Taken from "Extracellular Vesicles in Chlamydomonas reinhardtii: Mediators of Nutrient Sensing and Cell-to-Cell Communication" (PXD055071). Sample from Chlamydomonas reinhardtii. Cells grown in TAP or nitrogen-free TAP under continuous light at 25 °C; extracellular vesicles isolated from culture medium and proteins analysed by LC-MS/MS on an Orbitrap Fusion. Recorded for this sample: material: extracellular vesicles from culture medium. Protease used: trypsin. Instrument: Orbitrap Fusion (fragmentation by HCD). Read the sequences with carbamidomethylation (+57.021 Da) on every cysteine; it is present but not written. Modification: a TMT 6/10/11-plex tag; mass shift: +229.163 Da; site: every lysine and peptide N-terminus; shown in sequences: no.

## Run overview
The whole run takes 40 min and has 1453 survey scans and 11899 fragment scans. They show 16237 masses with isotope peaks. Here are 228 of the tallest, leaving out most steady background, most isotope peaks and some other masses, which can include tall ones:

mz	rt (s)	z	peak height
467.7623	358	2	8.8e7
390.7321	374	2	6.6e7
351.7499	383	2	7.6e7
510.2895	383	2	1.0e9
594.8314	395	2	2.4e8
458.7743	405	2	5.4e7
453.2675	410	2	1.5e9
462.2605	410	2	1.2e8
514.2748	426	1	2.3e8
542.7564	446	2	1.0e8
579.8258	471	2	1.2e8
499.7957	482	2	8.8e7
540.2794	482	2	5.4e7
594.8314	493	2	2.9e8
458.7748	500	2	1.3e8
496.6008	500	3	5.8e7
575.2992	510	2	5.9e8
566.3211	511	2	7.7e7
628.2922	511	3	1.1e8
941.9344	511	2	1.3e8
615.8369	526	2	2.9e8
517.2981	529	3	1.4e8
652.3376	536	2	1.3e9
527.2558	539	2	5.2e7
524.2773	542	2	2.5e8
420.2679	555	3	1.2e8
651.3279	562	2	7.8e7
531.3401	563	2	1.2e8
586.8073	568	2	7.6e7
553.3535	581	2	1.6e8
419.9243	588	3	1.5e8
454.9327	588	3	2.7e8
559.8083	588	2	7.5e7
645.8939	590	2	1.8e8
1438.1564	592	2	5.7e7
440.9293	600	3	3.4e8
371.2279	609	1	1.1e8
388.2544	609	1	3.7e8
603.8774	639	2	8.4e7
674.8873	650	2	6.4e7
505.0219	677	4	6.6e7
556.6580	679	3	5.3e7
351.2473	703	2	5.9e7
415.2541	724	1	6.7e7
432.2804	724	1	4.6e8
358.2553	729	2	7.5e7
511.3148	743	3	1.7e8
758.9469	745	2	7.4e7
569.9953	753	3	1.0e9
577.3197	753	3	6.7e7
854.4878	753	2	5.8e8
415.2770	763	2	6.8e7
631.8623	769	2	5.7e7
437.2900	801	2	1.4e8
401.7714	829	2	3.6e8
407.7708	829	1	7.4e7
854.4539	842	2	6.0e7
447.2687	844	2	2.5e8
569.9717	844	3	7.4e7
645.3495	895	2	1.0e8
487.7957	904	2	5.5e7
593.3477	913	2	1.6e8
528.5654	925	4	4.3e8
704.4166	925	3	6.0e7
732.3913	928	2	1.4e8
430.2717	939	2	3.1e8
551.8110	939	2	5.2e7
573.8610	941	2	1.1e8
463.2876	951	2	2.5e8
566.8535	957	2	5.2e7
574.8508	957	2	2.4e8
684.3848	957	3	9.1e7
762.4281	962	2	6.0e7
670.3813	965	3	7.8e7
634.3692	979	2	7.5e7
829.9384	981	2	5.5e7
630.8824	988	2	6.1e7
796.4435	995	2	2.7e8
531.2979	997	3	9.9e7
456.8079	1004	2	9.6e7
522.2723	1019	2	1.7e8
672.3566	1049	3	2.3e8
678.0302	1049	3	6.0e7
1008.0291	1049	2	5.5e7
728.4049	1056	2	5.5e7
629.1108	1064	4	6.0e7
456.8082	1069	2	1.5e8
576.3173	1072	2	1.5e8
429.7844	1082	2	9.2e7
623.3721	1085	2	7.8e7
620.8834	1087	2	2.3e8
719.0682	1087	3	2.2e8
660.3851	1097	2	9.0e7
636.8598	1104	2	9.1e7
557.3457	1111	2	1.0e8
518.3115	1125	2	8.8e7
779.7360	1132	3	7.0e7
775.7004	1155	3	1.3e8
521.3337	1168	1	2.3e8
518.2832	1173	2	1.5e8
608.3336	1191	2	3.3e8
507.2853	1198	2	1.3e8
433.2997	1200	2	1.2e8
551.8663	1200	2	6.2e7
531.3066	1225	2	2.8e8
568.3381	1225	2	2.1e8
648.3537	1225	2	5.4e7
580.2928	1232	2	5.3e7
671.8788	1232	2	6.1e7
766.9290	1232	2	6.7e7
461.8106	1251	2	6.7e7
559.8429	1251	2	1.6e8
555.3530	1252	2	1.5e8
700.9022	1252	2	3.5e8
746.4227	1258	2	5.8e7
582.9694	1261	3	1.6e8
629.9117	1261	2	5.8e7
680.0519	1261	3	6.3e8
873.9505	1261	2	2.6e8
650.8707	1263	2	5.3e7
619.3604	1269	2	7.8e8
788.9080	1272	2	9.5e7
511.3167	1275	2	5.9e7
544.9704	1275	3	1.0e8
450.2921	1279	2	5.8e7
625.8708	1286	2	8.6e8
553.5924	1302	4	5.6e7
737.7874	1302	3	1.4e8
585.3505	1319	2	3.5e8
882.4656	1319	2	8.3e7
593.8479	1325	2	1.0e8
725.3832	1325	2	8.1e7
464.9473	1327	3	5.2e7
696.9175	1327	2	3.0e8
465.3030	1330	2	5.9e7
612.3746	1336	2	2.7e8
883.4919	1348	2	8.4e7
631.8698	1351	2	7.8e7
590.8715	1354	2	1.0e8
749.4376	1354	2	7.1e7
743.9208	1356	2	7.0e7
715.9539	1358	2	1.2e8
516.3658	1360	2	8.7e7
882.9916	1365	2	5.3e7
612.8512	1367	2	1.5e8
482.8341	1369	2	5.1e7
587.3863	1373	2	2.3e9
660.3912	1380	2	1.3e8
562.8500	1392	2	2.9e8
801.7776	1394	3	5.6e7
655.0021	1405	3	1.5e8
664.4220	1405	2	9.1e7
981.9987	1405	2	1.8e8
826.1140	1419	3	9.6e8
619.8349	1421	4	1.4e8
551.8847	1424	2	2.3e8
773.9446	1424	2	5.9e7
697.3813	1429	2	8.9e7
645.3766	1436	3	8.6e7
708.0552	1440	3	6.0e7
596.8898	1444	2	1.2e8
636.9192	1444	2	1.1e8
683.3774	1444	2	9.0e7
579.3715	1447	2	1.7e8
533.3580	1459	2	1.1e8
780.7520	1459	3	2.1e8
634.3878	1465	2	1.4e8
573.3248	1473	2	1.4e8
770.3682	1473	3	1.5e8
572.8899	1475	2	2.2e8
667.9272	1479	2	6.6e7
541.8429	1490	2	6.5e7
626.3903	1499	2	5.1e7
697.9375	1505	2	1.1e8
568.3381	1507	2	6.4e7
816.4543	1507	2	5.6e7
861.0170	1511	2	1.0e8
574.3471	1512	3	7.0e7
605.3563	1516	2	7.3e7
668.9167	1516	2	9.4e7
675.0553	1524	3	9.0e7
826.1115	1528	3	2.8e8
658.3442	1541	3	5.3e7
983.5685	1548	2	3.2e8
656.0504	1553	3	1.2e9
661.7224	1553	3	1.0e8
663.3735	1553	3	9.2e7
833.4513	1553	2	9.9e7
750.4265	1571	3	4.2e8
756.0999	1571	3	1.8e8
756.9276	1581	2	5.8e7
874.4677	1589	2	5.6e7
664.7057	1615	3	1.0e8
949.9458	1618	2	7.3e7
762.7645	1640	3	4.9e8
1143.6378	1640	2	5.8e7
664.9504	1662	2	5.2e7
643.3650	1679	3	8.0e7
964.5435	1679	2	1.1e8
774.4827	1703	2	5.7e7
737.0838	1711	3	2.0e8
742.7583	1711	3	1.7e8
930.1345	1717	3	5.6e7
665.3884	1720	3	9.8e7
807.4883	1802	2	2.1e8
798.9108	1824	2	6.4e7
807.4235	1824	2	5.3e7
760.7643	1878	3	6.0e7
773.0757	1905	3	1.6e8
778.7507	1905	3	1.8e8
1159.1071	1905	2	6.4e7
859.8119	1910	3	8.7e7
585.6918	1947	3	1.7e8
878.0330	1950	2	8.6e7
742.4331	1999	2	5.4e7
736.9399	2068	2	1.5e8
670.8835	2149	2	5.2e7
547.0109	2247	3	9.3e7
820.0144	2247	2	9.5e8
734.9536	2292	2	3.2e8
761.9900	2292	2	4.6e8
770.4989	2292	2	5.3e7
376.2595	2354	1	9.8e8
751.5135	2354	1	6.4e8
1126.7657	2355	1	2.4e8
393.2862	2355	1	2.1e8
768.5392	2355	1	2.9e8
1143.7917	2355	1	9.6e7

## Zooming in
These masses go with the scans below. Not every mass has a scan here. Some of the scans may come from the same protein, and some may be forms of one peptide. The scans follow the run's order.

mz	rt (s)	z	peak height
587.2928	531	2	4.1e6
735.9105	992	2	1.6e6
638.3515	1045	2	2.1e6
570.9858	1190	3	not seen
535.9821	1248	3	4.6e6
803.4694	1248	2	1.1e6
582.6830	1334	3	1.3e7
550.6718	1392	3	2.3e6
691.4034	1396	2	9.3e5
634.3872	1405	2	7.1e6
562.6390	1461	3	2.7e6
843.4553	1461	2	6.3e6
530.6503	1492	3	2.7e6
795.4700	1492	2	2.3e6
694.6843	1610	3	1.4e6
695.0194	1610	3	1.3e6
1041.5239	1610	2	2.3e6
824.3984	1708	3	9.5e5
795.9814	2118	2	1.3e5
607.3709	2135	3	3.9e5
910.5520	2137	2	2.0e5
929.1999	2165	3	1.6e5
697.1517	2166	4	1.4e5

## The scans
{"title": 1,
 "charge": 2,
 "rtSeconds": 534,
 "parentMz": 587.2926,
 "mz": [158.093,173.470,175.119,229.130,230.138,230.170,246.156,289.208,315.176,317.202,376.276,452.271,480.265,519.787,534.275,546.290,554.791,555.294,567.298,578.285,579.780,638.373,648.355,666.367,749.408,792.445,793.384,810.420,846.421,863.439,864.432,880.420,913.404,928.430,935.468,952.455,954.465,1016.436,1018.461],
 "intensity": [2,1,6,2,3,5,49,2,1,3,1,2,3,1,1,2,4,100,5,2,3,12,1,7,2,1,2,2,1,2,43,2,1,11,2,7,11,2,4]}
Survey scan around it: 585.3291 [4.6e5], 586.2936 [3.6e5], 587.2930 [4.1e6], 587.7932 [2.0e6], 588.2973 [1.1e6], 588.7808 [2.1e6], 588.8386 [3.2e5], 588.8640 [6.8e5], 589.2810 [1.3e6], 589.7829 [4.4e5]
Proposed sequence: SYSVM(ox)DAR (0.99)
Assignments:
158.093  y1-NH3+
175.119  y1+
229.130  y2-NH3+
230.170  intact tag
246.156  y2+
289.208  a1+
317.202  b1+
452.271  a2+
480.265  b2+
555.294  parent-CH4SO++
567.298  b3+
578.285  parent-H2O++
638.373  a4+
648.355  b4-H2O+
666.367  b4+
749.408  b5-CH4SO+
793.384  y7-CH4SO+
864.432  b6-CH4SO+
928.430  b6+
935.468  b7-CH4SO+

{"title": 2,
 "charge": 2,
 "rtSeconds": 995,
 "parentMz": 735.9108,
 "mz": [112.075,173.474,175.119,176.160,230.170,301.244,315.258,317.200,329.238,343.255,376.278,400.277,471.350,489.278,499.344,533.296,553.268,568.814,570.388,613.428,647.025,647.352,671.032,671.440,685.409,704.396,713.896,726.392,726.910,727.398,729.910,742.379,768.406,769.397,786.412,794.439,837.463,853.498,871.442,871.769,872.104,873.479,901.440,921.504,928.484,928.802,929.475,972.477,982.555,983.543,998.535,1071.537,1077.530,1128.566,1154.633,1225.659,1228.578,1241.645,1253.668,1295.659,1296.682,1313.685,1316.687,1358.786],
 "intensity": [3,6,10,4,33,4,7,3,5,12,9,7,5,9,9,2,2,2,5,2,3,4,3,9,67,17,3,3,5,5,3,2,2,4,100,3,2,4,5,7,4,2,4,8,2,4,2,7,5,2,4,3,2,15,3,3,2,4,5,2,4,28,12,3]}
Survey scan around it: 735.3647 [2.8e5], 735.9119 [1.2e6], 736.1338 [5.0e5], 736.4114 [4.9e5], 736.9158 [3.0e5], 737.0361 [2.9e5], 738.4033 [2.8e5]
Proposed sequence: LGVADPAETAAAR (0.99)
Assignments:
175.119  y1+
230.170  intact tag
315.258  a1+
343.255  b1+
400.277  b2+
471.350  a3+
489.278  y5+
499.344  b3+
570.388  b4+
685.409  b5+
726.910  parent-H2O++
727.398  parent-NH3++
768.406  y8-H2O+
786.412  y8+
853.498  b7+
901.440  y9+
972.477  y10+
1071.537  y11+
1128.566  y12+
1154.633  b10+
1225.659  b11+

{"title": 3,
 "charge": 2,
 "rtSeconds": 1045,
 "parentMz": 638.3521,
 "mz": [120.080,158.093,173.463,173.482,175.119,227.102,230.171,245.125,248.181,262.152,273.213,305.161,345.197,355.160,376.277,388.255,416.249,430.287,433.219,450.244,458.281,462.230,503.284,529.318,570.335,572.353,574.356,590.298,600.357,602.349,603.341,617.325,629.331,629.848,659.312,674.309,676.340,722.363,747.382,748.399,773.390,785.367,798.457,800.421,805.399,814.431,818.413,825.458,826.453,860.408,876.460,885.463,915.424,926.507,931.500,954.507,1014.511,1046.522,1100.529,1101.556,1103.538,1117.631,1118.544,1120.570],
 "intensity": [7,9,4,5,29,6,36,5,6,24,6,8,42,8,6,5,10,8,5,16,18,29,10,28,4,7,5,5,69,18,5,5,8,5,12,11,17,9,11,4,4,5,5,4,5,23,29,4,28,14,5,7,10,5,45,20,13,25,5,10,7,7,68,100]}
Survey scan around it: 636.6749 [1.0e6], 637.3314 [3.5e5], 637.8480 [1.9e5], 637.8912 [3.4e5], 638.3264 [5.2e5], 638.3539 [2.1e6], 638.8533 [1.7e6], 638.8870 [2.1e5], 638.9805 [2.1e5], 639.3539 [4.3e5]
Proposed sequence: DIAAPEQFR (0.99)
Assignments:
120.080  F immonium
158.093  y1-NH3+
175.119  y1+
227.102  internal PE
230.171  intact tag
305.161  y2-NH3+
345.197  b1+
355.160  internal PEQ
430.287  a2+
433.219  y3-NH3+
450.244  y3+
458.281  b2+
529.318  b3+
600.357  b4+
659.312  y5-NH3+
676.340  y5+
747.382  y6+
798.457  a6+
818.413  y7+
826.453  b6+
931.500  y8+
954.507  b7+

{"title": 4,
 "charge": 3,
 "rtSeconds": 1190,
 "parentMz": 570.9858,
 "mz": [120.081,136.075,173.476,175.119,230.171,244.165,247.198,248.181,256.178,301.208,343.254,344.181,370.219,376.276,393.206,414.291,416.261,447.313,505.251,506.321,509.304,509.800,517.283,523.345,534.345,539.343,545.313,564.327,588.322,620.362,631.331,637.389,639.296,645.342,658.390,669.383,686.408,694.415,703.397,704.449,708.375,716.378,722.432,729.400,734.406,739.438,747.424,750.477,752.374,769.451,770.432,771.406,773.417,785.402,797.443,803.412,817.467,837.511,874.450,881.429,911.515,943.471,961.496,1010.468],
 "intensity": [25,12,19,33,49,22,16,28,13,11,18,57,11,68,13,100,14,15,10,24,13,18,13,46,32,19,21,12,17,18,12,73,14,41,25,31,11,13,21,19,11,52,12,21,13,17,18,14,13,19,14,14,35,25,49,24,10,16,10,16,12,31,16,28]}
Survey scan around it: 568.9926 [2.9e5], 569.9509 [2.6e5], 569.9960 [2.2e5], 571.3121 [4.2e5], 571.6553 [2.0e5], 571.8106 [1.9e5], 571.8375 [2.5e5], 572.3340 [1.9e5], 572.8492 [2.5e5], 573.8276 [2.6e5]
Proposed sequence: SAEAGASASLNFK (0.98)
Assignments:
120.081  F immonium
230.171  intact tag
376.276  y1+
506.321  y2-NH3+
517.283  b3+
523.345  y2+
588.322  b4+
620.362  y3-NH3+
637.389  y3+
645.342  b5+
716.378  b6+
750.477  y4+
785.402  b7-H2O+
803.412  b7+
837.511  y5+
874.450  b8+
943.471  b9-H2O+

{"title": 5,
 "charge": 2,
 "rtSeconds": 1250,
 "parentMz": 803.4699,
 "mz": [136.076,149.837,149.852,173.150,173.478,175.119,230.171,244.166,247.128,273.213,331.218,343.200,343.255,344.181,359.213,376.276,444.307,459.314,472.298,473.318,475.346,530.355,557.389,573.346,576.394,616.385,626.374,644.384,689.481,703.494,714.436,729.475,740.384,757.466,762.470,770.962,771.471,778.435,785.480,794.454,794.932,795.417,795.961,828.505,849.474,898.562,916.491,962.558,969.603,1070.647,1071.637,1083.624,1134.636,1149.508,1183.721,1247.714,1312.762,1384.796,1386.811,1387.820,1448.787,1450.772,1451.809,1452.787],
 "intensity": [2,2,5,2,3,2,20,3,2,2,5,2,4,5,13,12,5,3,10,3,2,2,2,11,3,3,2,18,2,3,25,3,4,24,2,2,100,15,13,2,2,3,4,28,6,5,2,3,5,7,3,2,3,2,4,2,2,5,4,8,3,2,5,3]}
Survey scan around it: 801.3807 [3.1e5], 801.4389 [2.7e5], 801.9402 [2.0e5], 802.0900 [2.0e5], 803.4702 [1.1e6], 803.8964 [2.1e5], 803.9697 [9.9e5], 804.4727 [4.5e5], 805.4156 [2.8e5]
Proposed sequence: EITALAPSAM(ox)K (0.99)
Assignments:
230.171  intact tag
331.218  a1+
359.213  b1+
376.276  y1+
444.307  a2+
459.314  y2-CH4SO+
472.298  b2+
573.346  b3+
616.385  a4+
626.374  b4-H2O+
644.384  b4+
714.436  y5-CH4SO+
729.475  a5+
757.466  b5+
771.471  parent-CH4SO++
778.435  y5+
828.505  b6+
849.474  y6+
898.562  y7-CH4SO+
962.558  y7+
1070.647  y9-CH4SO+
1083.624  b9+
1134.636  y9+
1183.721  y10-CH4SO+
1247.714  y10+

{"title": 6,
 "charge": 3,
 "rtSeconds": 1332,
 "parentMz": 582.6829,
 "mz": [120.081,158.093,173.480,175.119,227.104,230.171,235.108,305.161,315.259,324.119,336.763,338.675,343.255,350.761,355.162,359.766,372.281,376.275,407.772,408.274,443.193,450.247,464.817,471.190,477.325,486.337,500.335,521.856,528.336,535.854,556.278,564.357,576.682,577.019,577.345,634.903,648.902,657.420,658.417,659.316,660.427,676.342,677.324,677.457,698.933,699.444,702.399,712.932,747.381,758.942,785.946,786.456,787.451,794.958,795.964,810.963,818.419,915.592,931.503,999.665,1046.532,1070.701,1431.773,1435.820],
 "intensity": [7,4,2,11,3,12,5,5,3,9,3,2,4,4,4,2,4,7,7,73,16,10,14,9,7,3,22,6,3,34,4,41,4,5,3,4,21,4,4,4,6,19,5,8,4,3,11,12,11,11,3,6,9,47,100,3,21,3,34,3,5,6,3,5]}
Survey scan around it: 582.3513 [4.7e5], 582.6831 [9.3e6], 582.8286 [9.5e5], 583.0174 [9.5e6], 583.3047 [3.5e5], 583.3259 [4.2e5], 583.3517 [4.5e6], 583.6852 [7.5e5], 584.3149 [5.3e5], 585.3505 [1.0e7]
Compared with scan 3, the neutral mass is about 470.34 Da heavier. Recurring here: that scan's y1+, y3+, y5+, y6+, y7+ and y8+. Moved by the same mass: that scan's b3+ to 999.665 (b5+ here), b4+ to 1070.701 (b6+ here).
Proposed sequence: LKDIAAPEQFR (0.99)
Assignments:
120.081  F immonium
158.093  y1-NH3+
175.119  y1+
227.104  internal PE
230.171  intact tag
305.161  y2-NH3+
315.259  a1+
338.675  y5++
343.255  b1+
350.761  b2++
355.162  internal PEQ
408.274  b3++
450.247  y3+
464.817  b4++
500.335  b5++
535.854  b6++
576.682  parent-H2O+++
577.019  parent-H2O+++ isotope
648.902  b8++
657.420  internal KDIA
659.316  y5-NH3+
676.342  y5+
702.399  y10++
712.932  b9++
747.381  y6+
818.419  y7+
931.503  y8+
999.665  b5+
1046.532  y9+
1070.701  b6+

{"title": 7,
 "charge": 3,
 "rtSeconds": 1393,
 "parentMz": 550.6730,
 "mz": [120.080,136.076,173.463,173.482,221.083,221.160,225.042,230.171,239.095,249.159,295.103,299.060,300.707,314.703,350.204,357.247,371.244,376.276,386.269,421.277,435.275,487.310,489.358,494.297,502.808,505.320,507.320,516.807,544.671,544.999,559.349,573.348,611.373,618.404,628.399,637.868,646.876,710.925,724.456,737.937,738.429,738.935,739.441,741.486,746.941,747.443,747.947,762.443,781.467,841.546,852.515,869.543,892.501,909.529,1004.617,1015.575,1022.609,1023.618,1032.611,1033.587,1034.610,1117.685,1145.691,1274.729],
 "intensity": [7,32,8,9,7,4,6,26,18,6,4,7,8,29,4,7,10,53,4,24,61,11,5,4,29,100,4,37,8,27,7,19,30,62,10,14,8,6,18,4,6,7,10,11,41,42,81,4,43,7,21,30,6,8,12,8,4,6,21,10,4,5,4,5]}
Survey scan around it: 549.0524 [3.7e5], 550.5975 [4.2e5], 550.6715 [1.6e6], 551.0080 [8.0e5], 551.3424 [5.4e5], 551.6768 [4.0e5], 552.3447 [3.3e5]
Proposed sequence: RLELQYIEK (0.99)
Assignments:
136.076  Y immonium
230.171  intact tag
314.703  b3++
371.244  b4++
376.276  y1+
386.269  b1+
435.275  b5++
487.310  y2-H2O+
502.808  y6-H2O++
505.320  y2+
516.807  b6++
544.671  parent-H2O+++
544.999  parent-NH3+++
573.348  b7++
611.373  b3-NH3+
618.404  y3+
628.399  b3+
637.868  b8++
724.456  b4-NH3+
741.486  b4+
781.467  y4+
841.546  a5+
852.515  b5-NH3+
869.543  b5+
892.501  y5-NH3+
909.529  y5+
1004.617  a6+
1015.575  b6-NH3+
1022.609  y6+
1032.611  b6+
1145.691  b7+
1274.729  b8+

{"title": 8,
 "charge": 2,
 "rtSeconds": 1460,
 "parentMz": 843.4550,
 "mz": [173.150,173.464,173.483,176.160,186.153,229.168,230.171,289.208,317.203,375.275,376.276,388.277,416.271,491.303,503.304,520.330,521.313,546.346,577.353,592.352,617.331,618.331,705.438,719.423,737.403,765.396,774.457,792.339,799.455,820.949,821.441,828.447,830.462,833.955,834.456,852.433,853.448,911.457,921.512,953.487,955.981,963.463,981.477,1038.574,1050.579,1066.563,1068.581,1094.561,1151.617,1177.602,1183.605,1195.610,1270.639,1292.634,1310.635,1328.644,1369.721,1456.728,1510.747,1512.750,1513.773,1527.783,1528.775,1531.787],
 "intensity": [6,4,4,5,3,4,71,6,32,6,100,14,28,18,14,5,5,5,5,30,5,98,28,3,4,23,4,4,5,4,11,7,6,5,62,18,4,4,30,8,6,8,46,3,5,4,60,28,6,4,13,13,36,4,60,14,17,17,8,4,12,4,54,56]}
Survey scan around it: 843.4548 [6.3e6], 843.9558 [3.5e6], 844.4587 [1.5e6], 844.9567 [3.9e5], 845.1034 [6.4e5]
Proposed sequence: SVSDFSELTDK (0.99)
Assignments:
230.171  intact tag
289.208  a1+
317.203  b1+
376.276  y1+
388.277  a2+
416.271  b2+
491.303  y2+
503.304  b3+
592.352  y3+
618.331  b4+
705.438  y4+
737.403  a5+
765.396  b5+
834.456  parent-H2O++
852.433  b6+
921.512  y6+
963.463  b7-H2O+
981.477  b7+
1050.579  y7-H2O+
1066.563  a8+
1068.581  y7+
1094.561  b8+
1177.602  b9-H2O+
1183.605  y8+
1195.610  b9+
1270.639  y9+
1292.634  b10-H2O+
1310.635  b10+

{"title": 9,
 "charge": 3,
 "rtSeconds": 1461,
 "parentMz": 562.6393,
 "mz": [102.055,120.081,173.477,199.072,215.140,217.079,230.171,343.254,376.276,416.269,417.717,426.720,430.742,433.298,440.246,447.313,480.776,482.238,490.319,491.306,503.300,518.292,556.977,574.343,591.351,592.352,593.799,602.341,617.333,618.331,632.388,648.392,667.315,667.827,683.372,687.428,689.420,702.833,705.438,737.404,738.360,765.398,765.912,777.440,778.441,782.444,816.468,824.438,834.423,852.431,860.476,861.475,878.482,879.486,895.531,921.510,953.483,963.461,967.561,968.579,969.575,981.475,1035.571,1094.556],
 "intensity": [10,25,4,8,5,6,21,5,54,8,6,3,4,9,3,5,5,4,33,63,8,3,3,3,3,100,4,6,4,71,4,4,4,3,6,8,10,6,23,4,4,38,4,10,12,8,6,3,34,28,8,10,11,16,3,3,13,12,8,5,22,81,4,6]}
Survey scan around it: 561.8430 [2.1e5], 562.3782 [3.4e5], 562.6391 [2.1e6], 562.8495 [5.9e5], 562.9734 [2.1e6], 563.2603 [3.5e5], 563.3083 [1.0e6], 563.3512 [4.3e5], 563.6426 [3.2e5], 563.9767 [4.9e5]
Same neutral mass as scan 8, in a different charge state and at about the same time. Recurring here: that scan's b6+, b7+, b8+, y1+, y2+, y3+, y4+ and y6+.
Proposed sequence: SVSDFSELTDK (0.99)
Assignments:
102.055  E immonium
120.081  F immonium
215.140  internal LT
230.171  intact tag
376.276  y1+
416.269  b2+
491.306  y2+
503.300  b3+
574.343  y3-H2O+
592.352  y3+
618.331  b4+
687.428  y4-H2O+
705.438  y4+
737.404  a5+
765.398  b5+
816.468  y5-H2O+
824.438  a6+
834.423  b6-H2O+
852.431  b6+
921.510  y6+
953.483  a7+
963.461  b7-H2O+
981.475  b7+
1094.556  b8+

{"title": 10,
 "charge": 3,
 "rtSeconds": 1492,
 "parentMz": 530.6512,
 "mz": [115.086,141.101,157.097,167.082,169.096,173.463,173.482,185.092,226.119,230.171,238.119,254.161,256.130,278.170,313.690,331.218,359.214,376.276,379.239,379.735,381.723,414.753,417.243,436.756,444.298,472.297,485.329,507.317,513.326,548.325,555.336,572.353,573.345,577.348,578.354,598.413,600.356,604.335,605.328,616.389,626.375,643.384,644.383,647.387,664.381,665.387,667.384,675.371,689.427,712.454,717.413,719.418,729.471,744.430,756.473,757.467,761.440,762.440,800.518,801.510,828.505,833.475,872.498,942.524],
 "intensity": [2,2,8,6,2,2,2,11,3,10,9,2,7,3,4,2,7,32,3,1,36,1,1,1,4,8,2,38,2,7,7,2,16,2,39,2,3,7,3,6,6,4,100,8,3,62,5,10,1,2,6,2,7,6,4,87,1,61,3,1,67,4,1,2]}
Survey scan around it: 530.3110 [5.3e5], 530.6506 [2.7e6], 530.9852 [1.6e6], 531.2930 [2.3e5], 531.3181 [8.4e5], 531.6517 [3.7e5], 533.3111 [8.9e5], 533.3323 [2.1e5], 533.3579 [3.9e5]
Relative to scan 5, this peptide measures about 15.99 Da lighter. The peaks in common include scan 5's b1+, b2+, b3+, b4+, b5+, b6+ and y1+. Moved by the same mass: scan 5's y5+ to 762.440, y6+ to 833.475.
Proposed sequence: EITALAPSAMK (0.99)
Assignments:
141.101  internal AP-CO
157.097  internal PS-CO
167.082  internal PS-H2O
169.096  internal AP
185.092  internal PS
230.171  intact tag
238.119  internal APS-H2O
254.161  y2++
256.130  internal APS
331.218  a1+
359.214  b1+
376.276  y1+
381.723  y5++
417.243  y6++
444.298  a2+
472.297  b2+
507.317  y2+
555.336  b3-H2O+
573.345  b3+
578.354  y3+
616.389  a4+
626.375  b4-H2O+
644.383  b4+
665.387  y4+
729.471  a5+
744.430  y5-H2O+
757.467  b5+
762.440  y5+
828.505  b6+
833.475  y6+

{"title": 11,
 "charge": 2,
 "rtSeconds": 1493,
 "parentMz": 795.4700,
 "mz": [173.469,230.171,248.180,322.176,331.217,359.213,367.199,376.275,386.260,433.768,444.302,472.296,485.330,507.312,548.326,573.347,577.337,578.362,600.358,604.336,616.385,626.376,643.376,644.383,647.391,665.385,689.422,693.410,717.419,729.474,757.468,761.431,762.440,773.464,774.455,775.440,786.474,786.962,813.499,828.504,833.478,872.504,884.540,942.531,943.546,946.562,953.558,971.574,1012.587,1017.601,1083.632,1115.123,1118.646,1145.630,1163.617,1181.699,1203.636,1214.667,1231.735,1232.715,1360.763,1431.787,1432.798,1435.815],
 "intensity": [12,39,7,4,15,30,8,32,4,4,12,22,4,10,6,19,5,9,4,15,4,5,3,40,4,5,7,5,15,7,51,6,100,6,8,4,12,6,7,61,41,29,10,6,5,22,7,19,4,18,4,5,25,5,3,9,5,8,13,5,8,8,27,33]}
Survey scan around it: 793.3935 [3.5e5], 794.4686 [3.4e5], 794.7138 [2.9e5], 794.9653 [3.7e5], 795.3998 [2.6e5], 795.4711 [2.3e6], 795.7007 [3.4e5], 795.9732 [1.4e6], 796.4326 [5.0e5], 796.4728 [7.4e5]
Same neutral mass as scan 10, in a different charge state and at about the same time. The peaks in common include that scan's b5+, b6+, y1+, y2+, y3+, y4+, y5+ and y6+.
Proposed sequence: EITALAPSAMK (0.99)
Assignments:
230.171  intact tag
331.217  a1+
359.213  b1+
376.275  y1+
444.302  a2+
472.296  b2+
507.312  y2+
573.347  b3+
578.362  y3+
616.385  a4+
626.376  b4-H2O+
644.383  b4+
665.385  y4+
729.474  a5+
757.468  b5+
762.440  y5+
786.474  parent-H2O++
786.962  parent-NH3++
828.504  b6+
833.478  y6+
946.562  y7+
1012.587  b8+
1017.601  y8+
1083.632  b9+
1118.646  y9+
1214.667  b10+
1231.735  y10+

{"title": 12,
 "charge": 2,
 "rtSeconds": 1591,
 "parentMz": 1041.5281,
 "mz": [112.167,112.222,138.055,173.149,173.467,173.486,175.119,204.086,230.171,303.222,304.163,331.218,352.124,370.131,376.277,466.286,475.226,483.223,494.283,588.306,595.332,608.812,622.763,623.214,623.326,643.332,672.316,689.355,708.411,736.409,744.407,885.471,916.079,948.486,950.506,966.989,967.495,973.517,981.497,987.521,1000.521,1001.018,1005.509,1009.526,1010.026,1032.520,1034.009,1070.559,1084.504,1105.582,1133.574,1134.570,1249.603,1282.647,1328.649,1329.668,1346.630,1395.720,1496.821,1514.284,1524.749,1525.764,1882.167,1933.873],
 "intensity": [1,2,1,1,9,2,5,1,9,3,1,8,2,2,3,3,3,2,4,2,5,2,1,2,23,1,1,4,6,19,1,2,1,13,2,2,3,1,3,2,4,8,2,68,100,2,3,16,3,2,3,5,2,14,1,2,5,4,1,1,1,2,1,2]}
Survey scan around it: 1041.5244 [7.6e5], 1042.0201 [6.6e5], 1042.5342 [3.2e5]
Proposed sequence: TYELPDGQM(ox)ITIGNER (0.99)
Assignments:
175.119  y1+
230.171  intact tag
303.222  a1+
304.163  y2+
331.218  b1+
466.286  a2+
475.226  y4+
494.283  b2+
588.306  y5+
595.332  a3+
623.326  b3+
689.355  y6+
708.411  a4+
736.409  b4+
948.486  b6+
1005.509  b7+
1009.526  parent-CH4SO++
1010.026  parent-CH4SO++ isotope
1032.520  parent-H2O++
1070.559  y10-CH4SO+
1133.574  b8+
1134.570  y10+
1249.603  y11+
1282.647  y12-CH4SO+
1346.630  y12+
1395.720  y13-CH4SO+

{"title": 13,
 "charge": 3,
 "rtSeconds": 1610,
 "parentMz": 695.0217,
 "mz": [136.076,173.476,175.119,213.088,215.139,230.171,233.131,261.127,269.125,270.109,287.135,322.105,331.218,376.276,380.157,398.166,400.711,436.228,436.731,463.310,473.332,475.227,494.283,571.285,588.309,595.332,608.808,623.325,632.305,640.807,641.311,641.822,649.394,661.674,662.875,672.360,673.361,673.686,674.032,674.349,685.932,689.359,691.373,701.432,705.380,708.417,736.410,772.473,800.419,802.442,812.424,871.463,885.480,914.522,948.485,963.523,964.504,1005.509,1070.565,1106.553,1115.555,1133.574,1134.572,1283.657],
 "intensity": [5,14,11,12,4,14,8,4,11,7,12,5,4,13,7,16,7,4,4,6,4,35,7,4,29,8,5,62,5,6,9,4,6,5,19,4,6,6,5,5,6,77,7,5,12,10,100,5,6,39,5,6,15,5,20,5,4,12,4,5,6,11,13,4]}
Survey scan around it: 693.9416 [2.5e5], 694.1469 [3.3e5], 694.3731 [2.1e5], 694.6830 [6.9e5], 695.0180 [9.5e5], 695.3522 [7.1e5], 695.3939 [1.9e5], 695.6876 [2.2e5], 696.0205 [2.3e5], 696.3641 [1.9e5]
Proposed sequence: TYELPDGQM(ox)ITIGNER picked at isotope +1 (0.99)
Assignments:
136.076  Y immonium
175.119  y1+
213.088  internal PD
215.139  internal IT
230.171  intact tag
233.131  internal M(ox)I-CO
261.127  internal M(ox)I
270.109  internal PDG
287.135  y2-NH3+
331.218  b1+
398.166  internal PDGQ
475.227  y4+
494.283  b2+
571.285  y5-NH3+
588.309  y5+
595.332  a3+
623.325  b3+
689.359  y6+
708.417  a4+
736.410  b4+
802.442  y7+
885.480  y8-CH4SO+
948.485  b6+
1005.509  b7+
1070.565  y10-CH4SO+
1115.555  b8-H2O+
1133.574  b8+
1134.572  y10+

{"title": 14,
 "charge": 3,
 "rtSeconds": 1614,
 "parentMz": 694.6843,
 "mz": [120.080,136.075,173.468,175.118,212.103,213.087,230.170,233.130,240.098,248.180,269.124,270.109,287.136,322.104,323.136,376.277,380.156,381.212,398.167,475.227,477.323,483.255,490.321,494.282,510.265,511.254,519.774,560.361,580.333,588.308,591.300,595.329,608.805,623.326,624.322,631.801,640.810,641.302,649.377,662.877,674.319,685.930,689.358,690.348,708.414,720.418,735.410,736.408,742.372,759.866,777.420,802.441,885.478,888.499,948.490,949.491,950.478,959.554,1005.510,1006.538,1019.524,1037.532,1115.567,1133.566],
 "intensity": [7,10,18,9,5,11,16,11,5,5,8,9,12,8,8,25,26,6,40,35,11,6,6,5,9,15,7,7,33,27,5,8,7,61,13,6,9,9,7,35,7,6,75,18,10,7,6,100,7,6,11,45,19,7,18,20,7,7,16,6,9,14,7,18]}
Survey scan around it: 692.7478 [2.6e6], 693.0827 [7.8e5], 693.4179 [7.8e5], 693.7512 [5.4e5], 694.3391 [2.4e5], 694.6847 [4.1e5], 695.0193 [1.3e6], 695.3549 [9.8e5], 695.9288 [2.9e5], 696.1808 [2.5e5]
Same neutral mass as scan 12, in a different charge state and at about the same time. Recurring here: that scan's b4+, b6+, b7+, b8+, y1+, y4+, y5+ and y6+.
Proposed sequence: TYELPDGQM(ox)ITIGNER (0.99)
Assignments:
136.075  Y immonium
175.118  y1+
213.087  internal PD
230.170  intact tag
270.109  internal PDG
287.136  y2-NH3+
398.167  internal PDGQ
475.227  y4+
494.282  b2+
588.308  y5+
595.329  a3+
623.326  b3+
689.358  y6+
708.414  a4+
736.408  b4+
802.441  y7+
885.478  y8-CH4SO+
948.490  b6+
949.491  b6+ isotope
1005.510  b7+
1115.567  b8-H2O+
1133.566  b8+

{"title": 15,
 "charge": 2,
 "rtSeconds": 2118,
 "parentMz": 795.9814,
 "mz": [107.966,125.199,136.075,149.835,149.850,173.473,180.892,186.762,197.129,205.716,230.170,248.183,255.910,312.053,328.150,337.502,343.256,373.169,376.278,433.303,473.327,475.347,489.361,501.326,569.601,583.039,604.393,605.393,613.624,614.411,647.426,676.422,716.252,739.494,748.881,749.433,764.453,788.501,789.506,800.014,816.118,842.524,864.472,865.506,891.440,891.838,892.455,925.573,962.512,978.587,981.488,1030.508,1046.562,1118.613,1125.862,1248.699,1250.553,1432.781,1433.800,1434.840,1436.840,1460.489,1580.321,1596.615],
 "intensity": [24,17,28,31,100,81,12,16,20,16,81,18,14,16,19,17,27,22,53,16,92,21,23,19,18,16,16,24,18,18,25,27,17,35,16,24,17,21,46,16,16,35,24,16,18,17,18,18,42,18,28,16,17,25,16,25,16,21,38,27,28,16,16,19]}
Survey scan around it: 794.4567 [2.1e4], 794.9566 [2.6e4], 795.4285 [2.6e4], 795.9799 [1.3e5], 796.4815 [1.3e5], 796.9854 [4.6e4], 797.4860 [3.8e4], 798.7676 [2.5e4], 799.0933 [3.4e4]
Proposed sequence: LSAILDEFPK (0.90)
Assignments:
230.170  intact tag
343.256  b1+
376.278  y1+
473.327  y2+
501.326  b3+
614.411  b4+
842.524  b6+
864.472  y5+
1248.699  y9+

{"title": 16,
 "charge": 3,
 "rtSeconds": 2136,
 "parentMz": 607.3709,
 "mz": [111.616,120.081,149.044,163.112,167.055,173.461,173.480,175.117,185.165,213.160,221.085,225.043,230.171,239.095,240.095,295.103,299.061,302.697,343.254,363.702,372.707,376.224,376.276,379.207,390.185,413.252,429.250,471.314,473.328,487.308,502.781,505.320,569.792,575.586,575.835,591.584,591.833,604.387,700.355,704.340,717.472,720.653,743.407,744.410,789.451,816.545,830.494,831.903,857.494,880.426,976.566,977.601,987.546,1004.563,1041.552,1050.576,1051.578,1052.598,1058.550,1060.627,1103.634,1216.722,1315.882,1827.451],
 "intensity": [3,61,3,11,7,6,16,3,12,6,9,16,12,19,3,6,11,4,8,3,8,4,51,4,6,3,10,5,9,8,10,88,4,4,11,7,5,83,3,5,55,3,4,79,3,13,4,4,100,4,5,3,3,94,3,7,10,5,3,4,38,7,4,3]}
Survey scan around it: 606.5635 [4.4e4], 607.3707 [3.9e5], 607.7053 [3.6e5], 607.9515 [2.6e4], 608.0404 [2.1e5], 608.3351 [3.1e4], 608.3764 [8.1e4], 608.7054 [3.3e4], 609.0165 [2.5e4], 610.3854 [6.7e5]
Proposed sequence: IQGTDLFVLVEK (0.99)
Assignments:
120.081  F immonium
185.165  internal VL-CO
213.160  internal VL
230.171  intact tag
302.697  y3++
343.254  b1+
376.276  y1+
471.314  b2+
487.308  y2-H2O+
505.320  y2+
604.387  y3+
717.472  y4+
744.410  b5+
816.545  y5+
857.494  b6+
976.566  a7+
1004.563  b7+
1103.634  b8+
1216.722  b9+

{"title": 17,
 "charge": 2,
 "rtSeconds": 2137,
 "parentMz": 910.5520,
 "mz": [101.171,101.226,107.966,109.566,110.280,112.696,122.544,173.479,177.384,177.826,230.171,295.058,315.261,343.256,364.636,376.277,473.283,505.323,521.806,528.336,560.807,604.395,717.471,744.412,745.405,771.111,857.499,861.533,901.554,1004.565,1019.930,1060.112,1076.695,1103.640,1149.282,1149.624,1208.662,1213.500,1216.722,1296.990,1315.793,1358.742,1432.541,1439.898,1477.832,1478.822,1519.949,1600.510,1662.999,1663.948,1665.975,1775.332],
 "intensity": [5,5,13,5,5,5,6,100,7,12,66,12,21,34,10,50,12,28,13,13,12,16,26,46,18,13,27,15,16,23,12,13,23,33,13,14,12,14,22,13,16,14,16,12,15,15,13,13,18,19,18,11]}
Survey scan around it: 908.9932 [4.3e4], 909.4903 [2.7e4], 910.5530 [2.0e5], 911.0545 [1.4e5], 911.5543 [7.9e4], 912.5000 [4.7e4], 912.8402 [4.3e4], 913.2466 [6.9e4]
Same neutral mass as scan 16, at another charge and at about the same time. Recurring here: that scan's b6+, b7+, b8+, b9+, y1+, y2+, y3+ and y4+.
Proposed sequence: IQGTDLFVLVEK (0.99)
Assignments:
230.171  intact tag
315.261  a1+
343.256  b1+
376.277  y1+
505.323  y2+
528.336  b3+
604.395  y3+
717.471  y4+
744.412  b5+
857.499  b6+
901.554  parent-H2O++
1004.565  b7+
1076.695  y7+
1103.640  b8+
1216.722  b9+
1315.793  b10+

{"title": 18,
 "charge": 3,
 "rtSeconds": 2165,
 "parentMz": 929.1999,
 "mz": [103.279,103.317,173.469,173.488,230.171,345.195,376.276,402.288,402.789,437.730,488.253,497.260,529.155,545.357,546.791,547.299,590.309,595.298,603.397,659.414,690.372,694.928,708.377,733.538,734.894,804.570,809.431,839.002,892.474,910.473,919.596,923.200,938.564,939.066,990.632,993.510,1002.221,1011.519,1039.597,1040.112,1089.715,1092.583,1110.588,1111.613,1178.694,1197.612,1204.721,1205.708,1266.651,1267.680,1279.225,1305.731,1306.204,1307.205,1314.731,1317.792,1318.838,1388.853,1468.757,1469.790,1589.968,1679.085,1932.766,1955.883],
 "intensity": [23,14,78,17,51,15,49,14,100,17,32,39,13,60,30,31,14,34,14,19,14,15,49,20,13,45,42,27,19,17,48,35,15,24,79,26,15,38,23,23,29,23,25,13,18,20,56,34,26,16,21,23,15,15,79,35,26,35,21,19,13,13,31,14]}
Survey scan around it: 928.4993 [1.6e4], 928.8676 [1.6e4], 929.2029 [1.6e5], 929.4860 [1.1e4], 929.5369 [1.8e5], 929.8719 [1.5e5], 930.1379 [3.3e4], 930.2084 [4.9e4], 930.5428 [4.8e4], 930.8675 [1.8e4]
Proposed sequence: DSYLTTTVSSLALDVADAKK (0.99)
Assignments:
230.171  intact tag
345.195  b1+
376.276  y1+
402.789  y3++
545.357  y6++
595.298  b3+
659.414  y8++
690.372  b4-H2O+
694.928  y9++
708.377  b4+
733.538  y2+
804.570  y3+
809.431  b5+
892.474  b6-H2O+
910.473  b6+
919.596  y4+
923.200  parent-H2O+++
938.564  y14++
939.066  y14++ isotope
990.632  y5+
993.510  b7-H2O+
1011.519  b7+
1039.597  y16++
1089.715  y6+
1092.583  b8-H2O+
1110.588  b8+
1197.612  b9+
1204.721  y7+
1266.651  b10-H2O+
1317.792  y8+
1388.853  y9+
1468.757  b12+

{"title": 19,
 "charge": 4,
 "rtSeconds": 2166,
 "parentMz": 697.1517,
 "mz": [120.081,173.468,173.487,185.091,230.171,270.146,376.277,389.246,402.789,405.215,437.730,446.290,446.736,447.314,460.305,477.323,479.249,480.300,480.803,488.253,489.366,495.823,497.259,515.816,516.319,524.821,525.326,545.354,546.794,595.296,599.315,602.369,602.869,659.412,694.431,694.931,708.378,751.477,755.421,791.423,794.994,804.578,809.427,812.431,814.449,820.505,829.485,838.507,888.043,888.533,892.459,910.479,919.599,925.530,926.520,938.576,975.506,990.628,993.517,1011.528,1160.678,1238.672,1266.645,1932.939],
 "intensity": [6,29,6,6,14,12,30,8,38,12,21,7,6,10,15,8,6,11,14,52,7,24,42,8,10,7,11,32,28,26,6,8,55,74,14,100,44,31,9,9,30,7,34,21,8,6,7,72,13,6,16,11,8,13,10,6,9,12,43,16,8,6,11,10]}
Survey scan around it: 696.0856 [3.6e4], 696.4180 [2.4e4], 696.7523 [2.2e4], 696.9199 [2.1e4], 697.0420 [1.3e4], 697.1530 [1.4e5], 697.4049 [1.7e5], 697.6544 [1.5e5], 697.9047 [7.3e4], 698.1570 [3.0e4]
Same neutral mass as scan 18, at another charge and at about the same time. The peaks in common include scan 18's y3+, y3++, y4+, y5+, y6++, y8++, y9++ and y14++.
Proposed sequence: DSYLTTTVSSLALDVADAKK (0.99)
Assignments:
230.171  intact tag
376.277  y1+
402.789  y3++
460.305  y4++
479.249  internal YLTT
495.823  y5++
545.354  y6++
595.296  b3+
602.869  y7++
659.412  y8++
694.931  y9++
708.378  b4+
751.477  y10++
791.423  b5-H2O+
794.994  y11++
804.578  y3+
809.427  b5+
838.507  y12++
888.043  y13++
892.459  b6-H2O+
910.479  b6+
919.599  y4+
938.576  y14++
990.628  y5+
993.517  b7-H2O+
1011.528  b7+
1266.645  b10-H2O+

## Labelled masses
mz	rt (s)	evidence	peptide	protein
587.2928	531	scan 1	SYSVM(ox)DAR	Calpain catalytic domain-containing protein (A0A2K3CQR8)
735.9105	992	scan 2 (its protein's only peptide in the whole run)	LGVADPAETAAAR	P-type Ca(2+) transporter (A0A2K3DSH1) (rests on one peptide)
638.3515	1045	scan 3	DIAAPEQFR	Calpain catalytic domain-containing protein (A0A2K3CQR8)
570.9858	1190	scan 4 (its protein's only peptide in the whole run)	SAEAGASASLNFK	Choline transporter-like protein (A0A2K3E635) (rests on one peptide)
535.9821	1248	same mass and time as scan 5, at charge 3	EITALAPSAM(ox)K	Actin (P53498)
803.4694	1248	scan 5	EITALAPSAM(ox)K	Actin (P53498)
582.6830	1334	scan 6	LKDIAAPEQFR	Calpain catalytic domain-containing protein (A0A2K3CQR8)
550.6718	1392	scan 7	RLELQYIEK	Calpain catalytic domain-containing protein (A0A2K3CQR8)
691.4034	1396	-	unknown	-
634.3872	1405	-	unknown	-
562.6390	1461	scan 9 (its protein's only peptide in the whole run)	SVSDFSELTDK	rpl2 (rests on one peptide)
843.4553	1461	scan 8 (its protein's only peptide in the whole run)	SVSDFSELTDK	rpl2 (rests on one peptide)
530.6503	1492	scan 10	EITALAPSAMK	Actin (P53498)
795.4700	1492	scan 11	EITALAPSAMK	Actin (P53498)
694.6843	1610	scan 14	TYELPDGQM(ox)ITIGNER	Actin (P53498)
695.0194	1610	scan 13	TYELPDGQM(ox)ITIGNER picked at isotope +1	Actin (P53498)
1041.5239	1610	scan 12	TYELPDGQM(ox)ITIGNER	Actin (P53498)
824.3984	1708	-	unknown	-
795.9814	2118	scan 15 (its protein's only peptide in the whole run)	LSAILDEFPK	Nucleolar GTP-binding protein 1 (A0A2K3DBT0) (rests on one peptide)
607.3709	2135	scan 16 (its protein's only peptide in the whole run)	IQGTDLFVLVEK	adenine phosphoribosyltransferase (A8IPS8) (rests on one peptide)
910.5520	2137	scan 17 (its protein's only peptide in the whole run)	IQGTDLFVLVEK	adenine phosphoribosyltransferase (A8IPS8) (rests on one peptide)
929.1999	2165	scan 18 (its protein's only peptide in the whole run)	DSYLTTTVSSLALDVADAKK	PBP domain-containing protein (A0A2K3CWD5) (rests on one peptide)
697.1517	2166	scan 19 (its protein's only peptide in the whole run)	DSYLTTTVSSLALDVADAKK	PBP domain-containing protein (A0A2K3CWD5) (rests on one peptide)

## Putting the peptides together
- Scans 1, 3, 6 and 7: 4 peptides of Calpain catalytic domain-containing protein (CHLRE_17g728300v5, A0A2K3CQR8). These scans cover residues 451-461, 608-616 and 674-681 of its 951 residues.
- Scans 5, 10, 11, 12, 13 and 14: 2 peptides of Actin (P53498). These scans cover residues 241-256 and 318-328 of its 377 residues.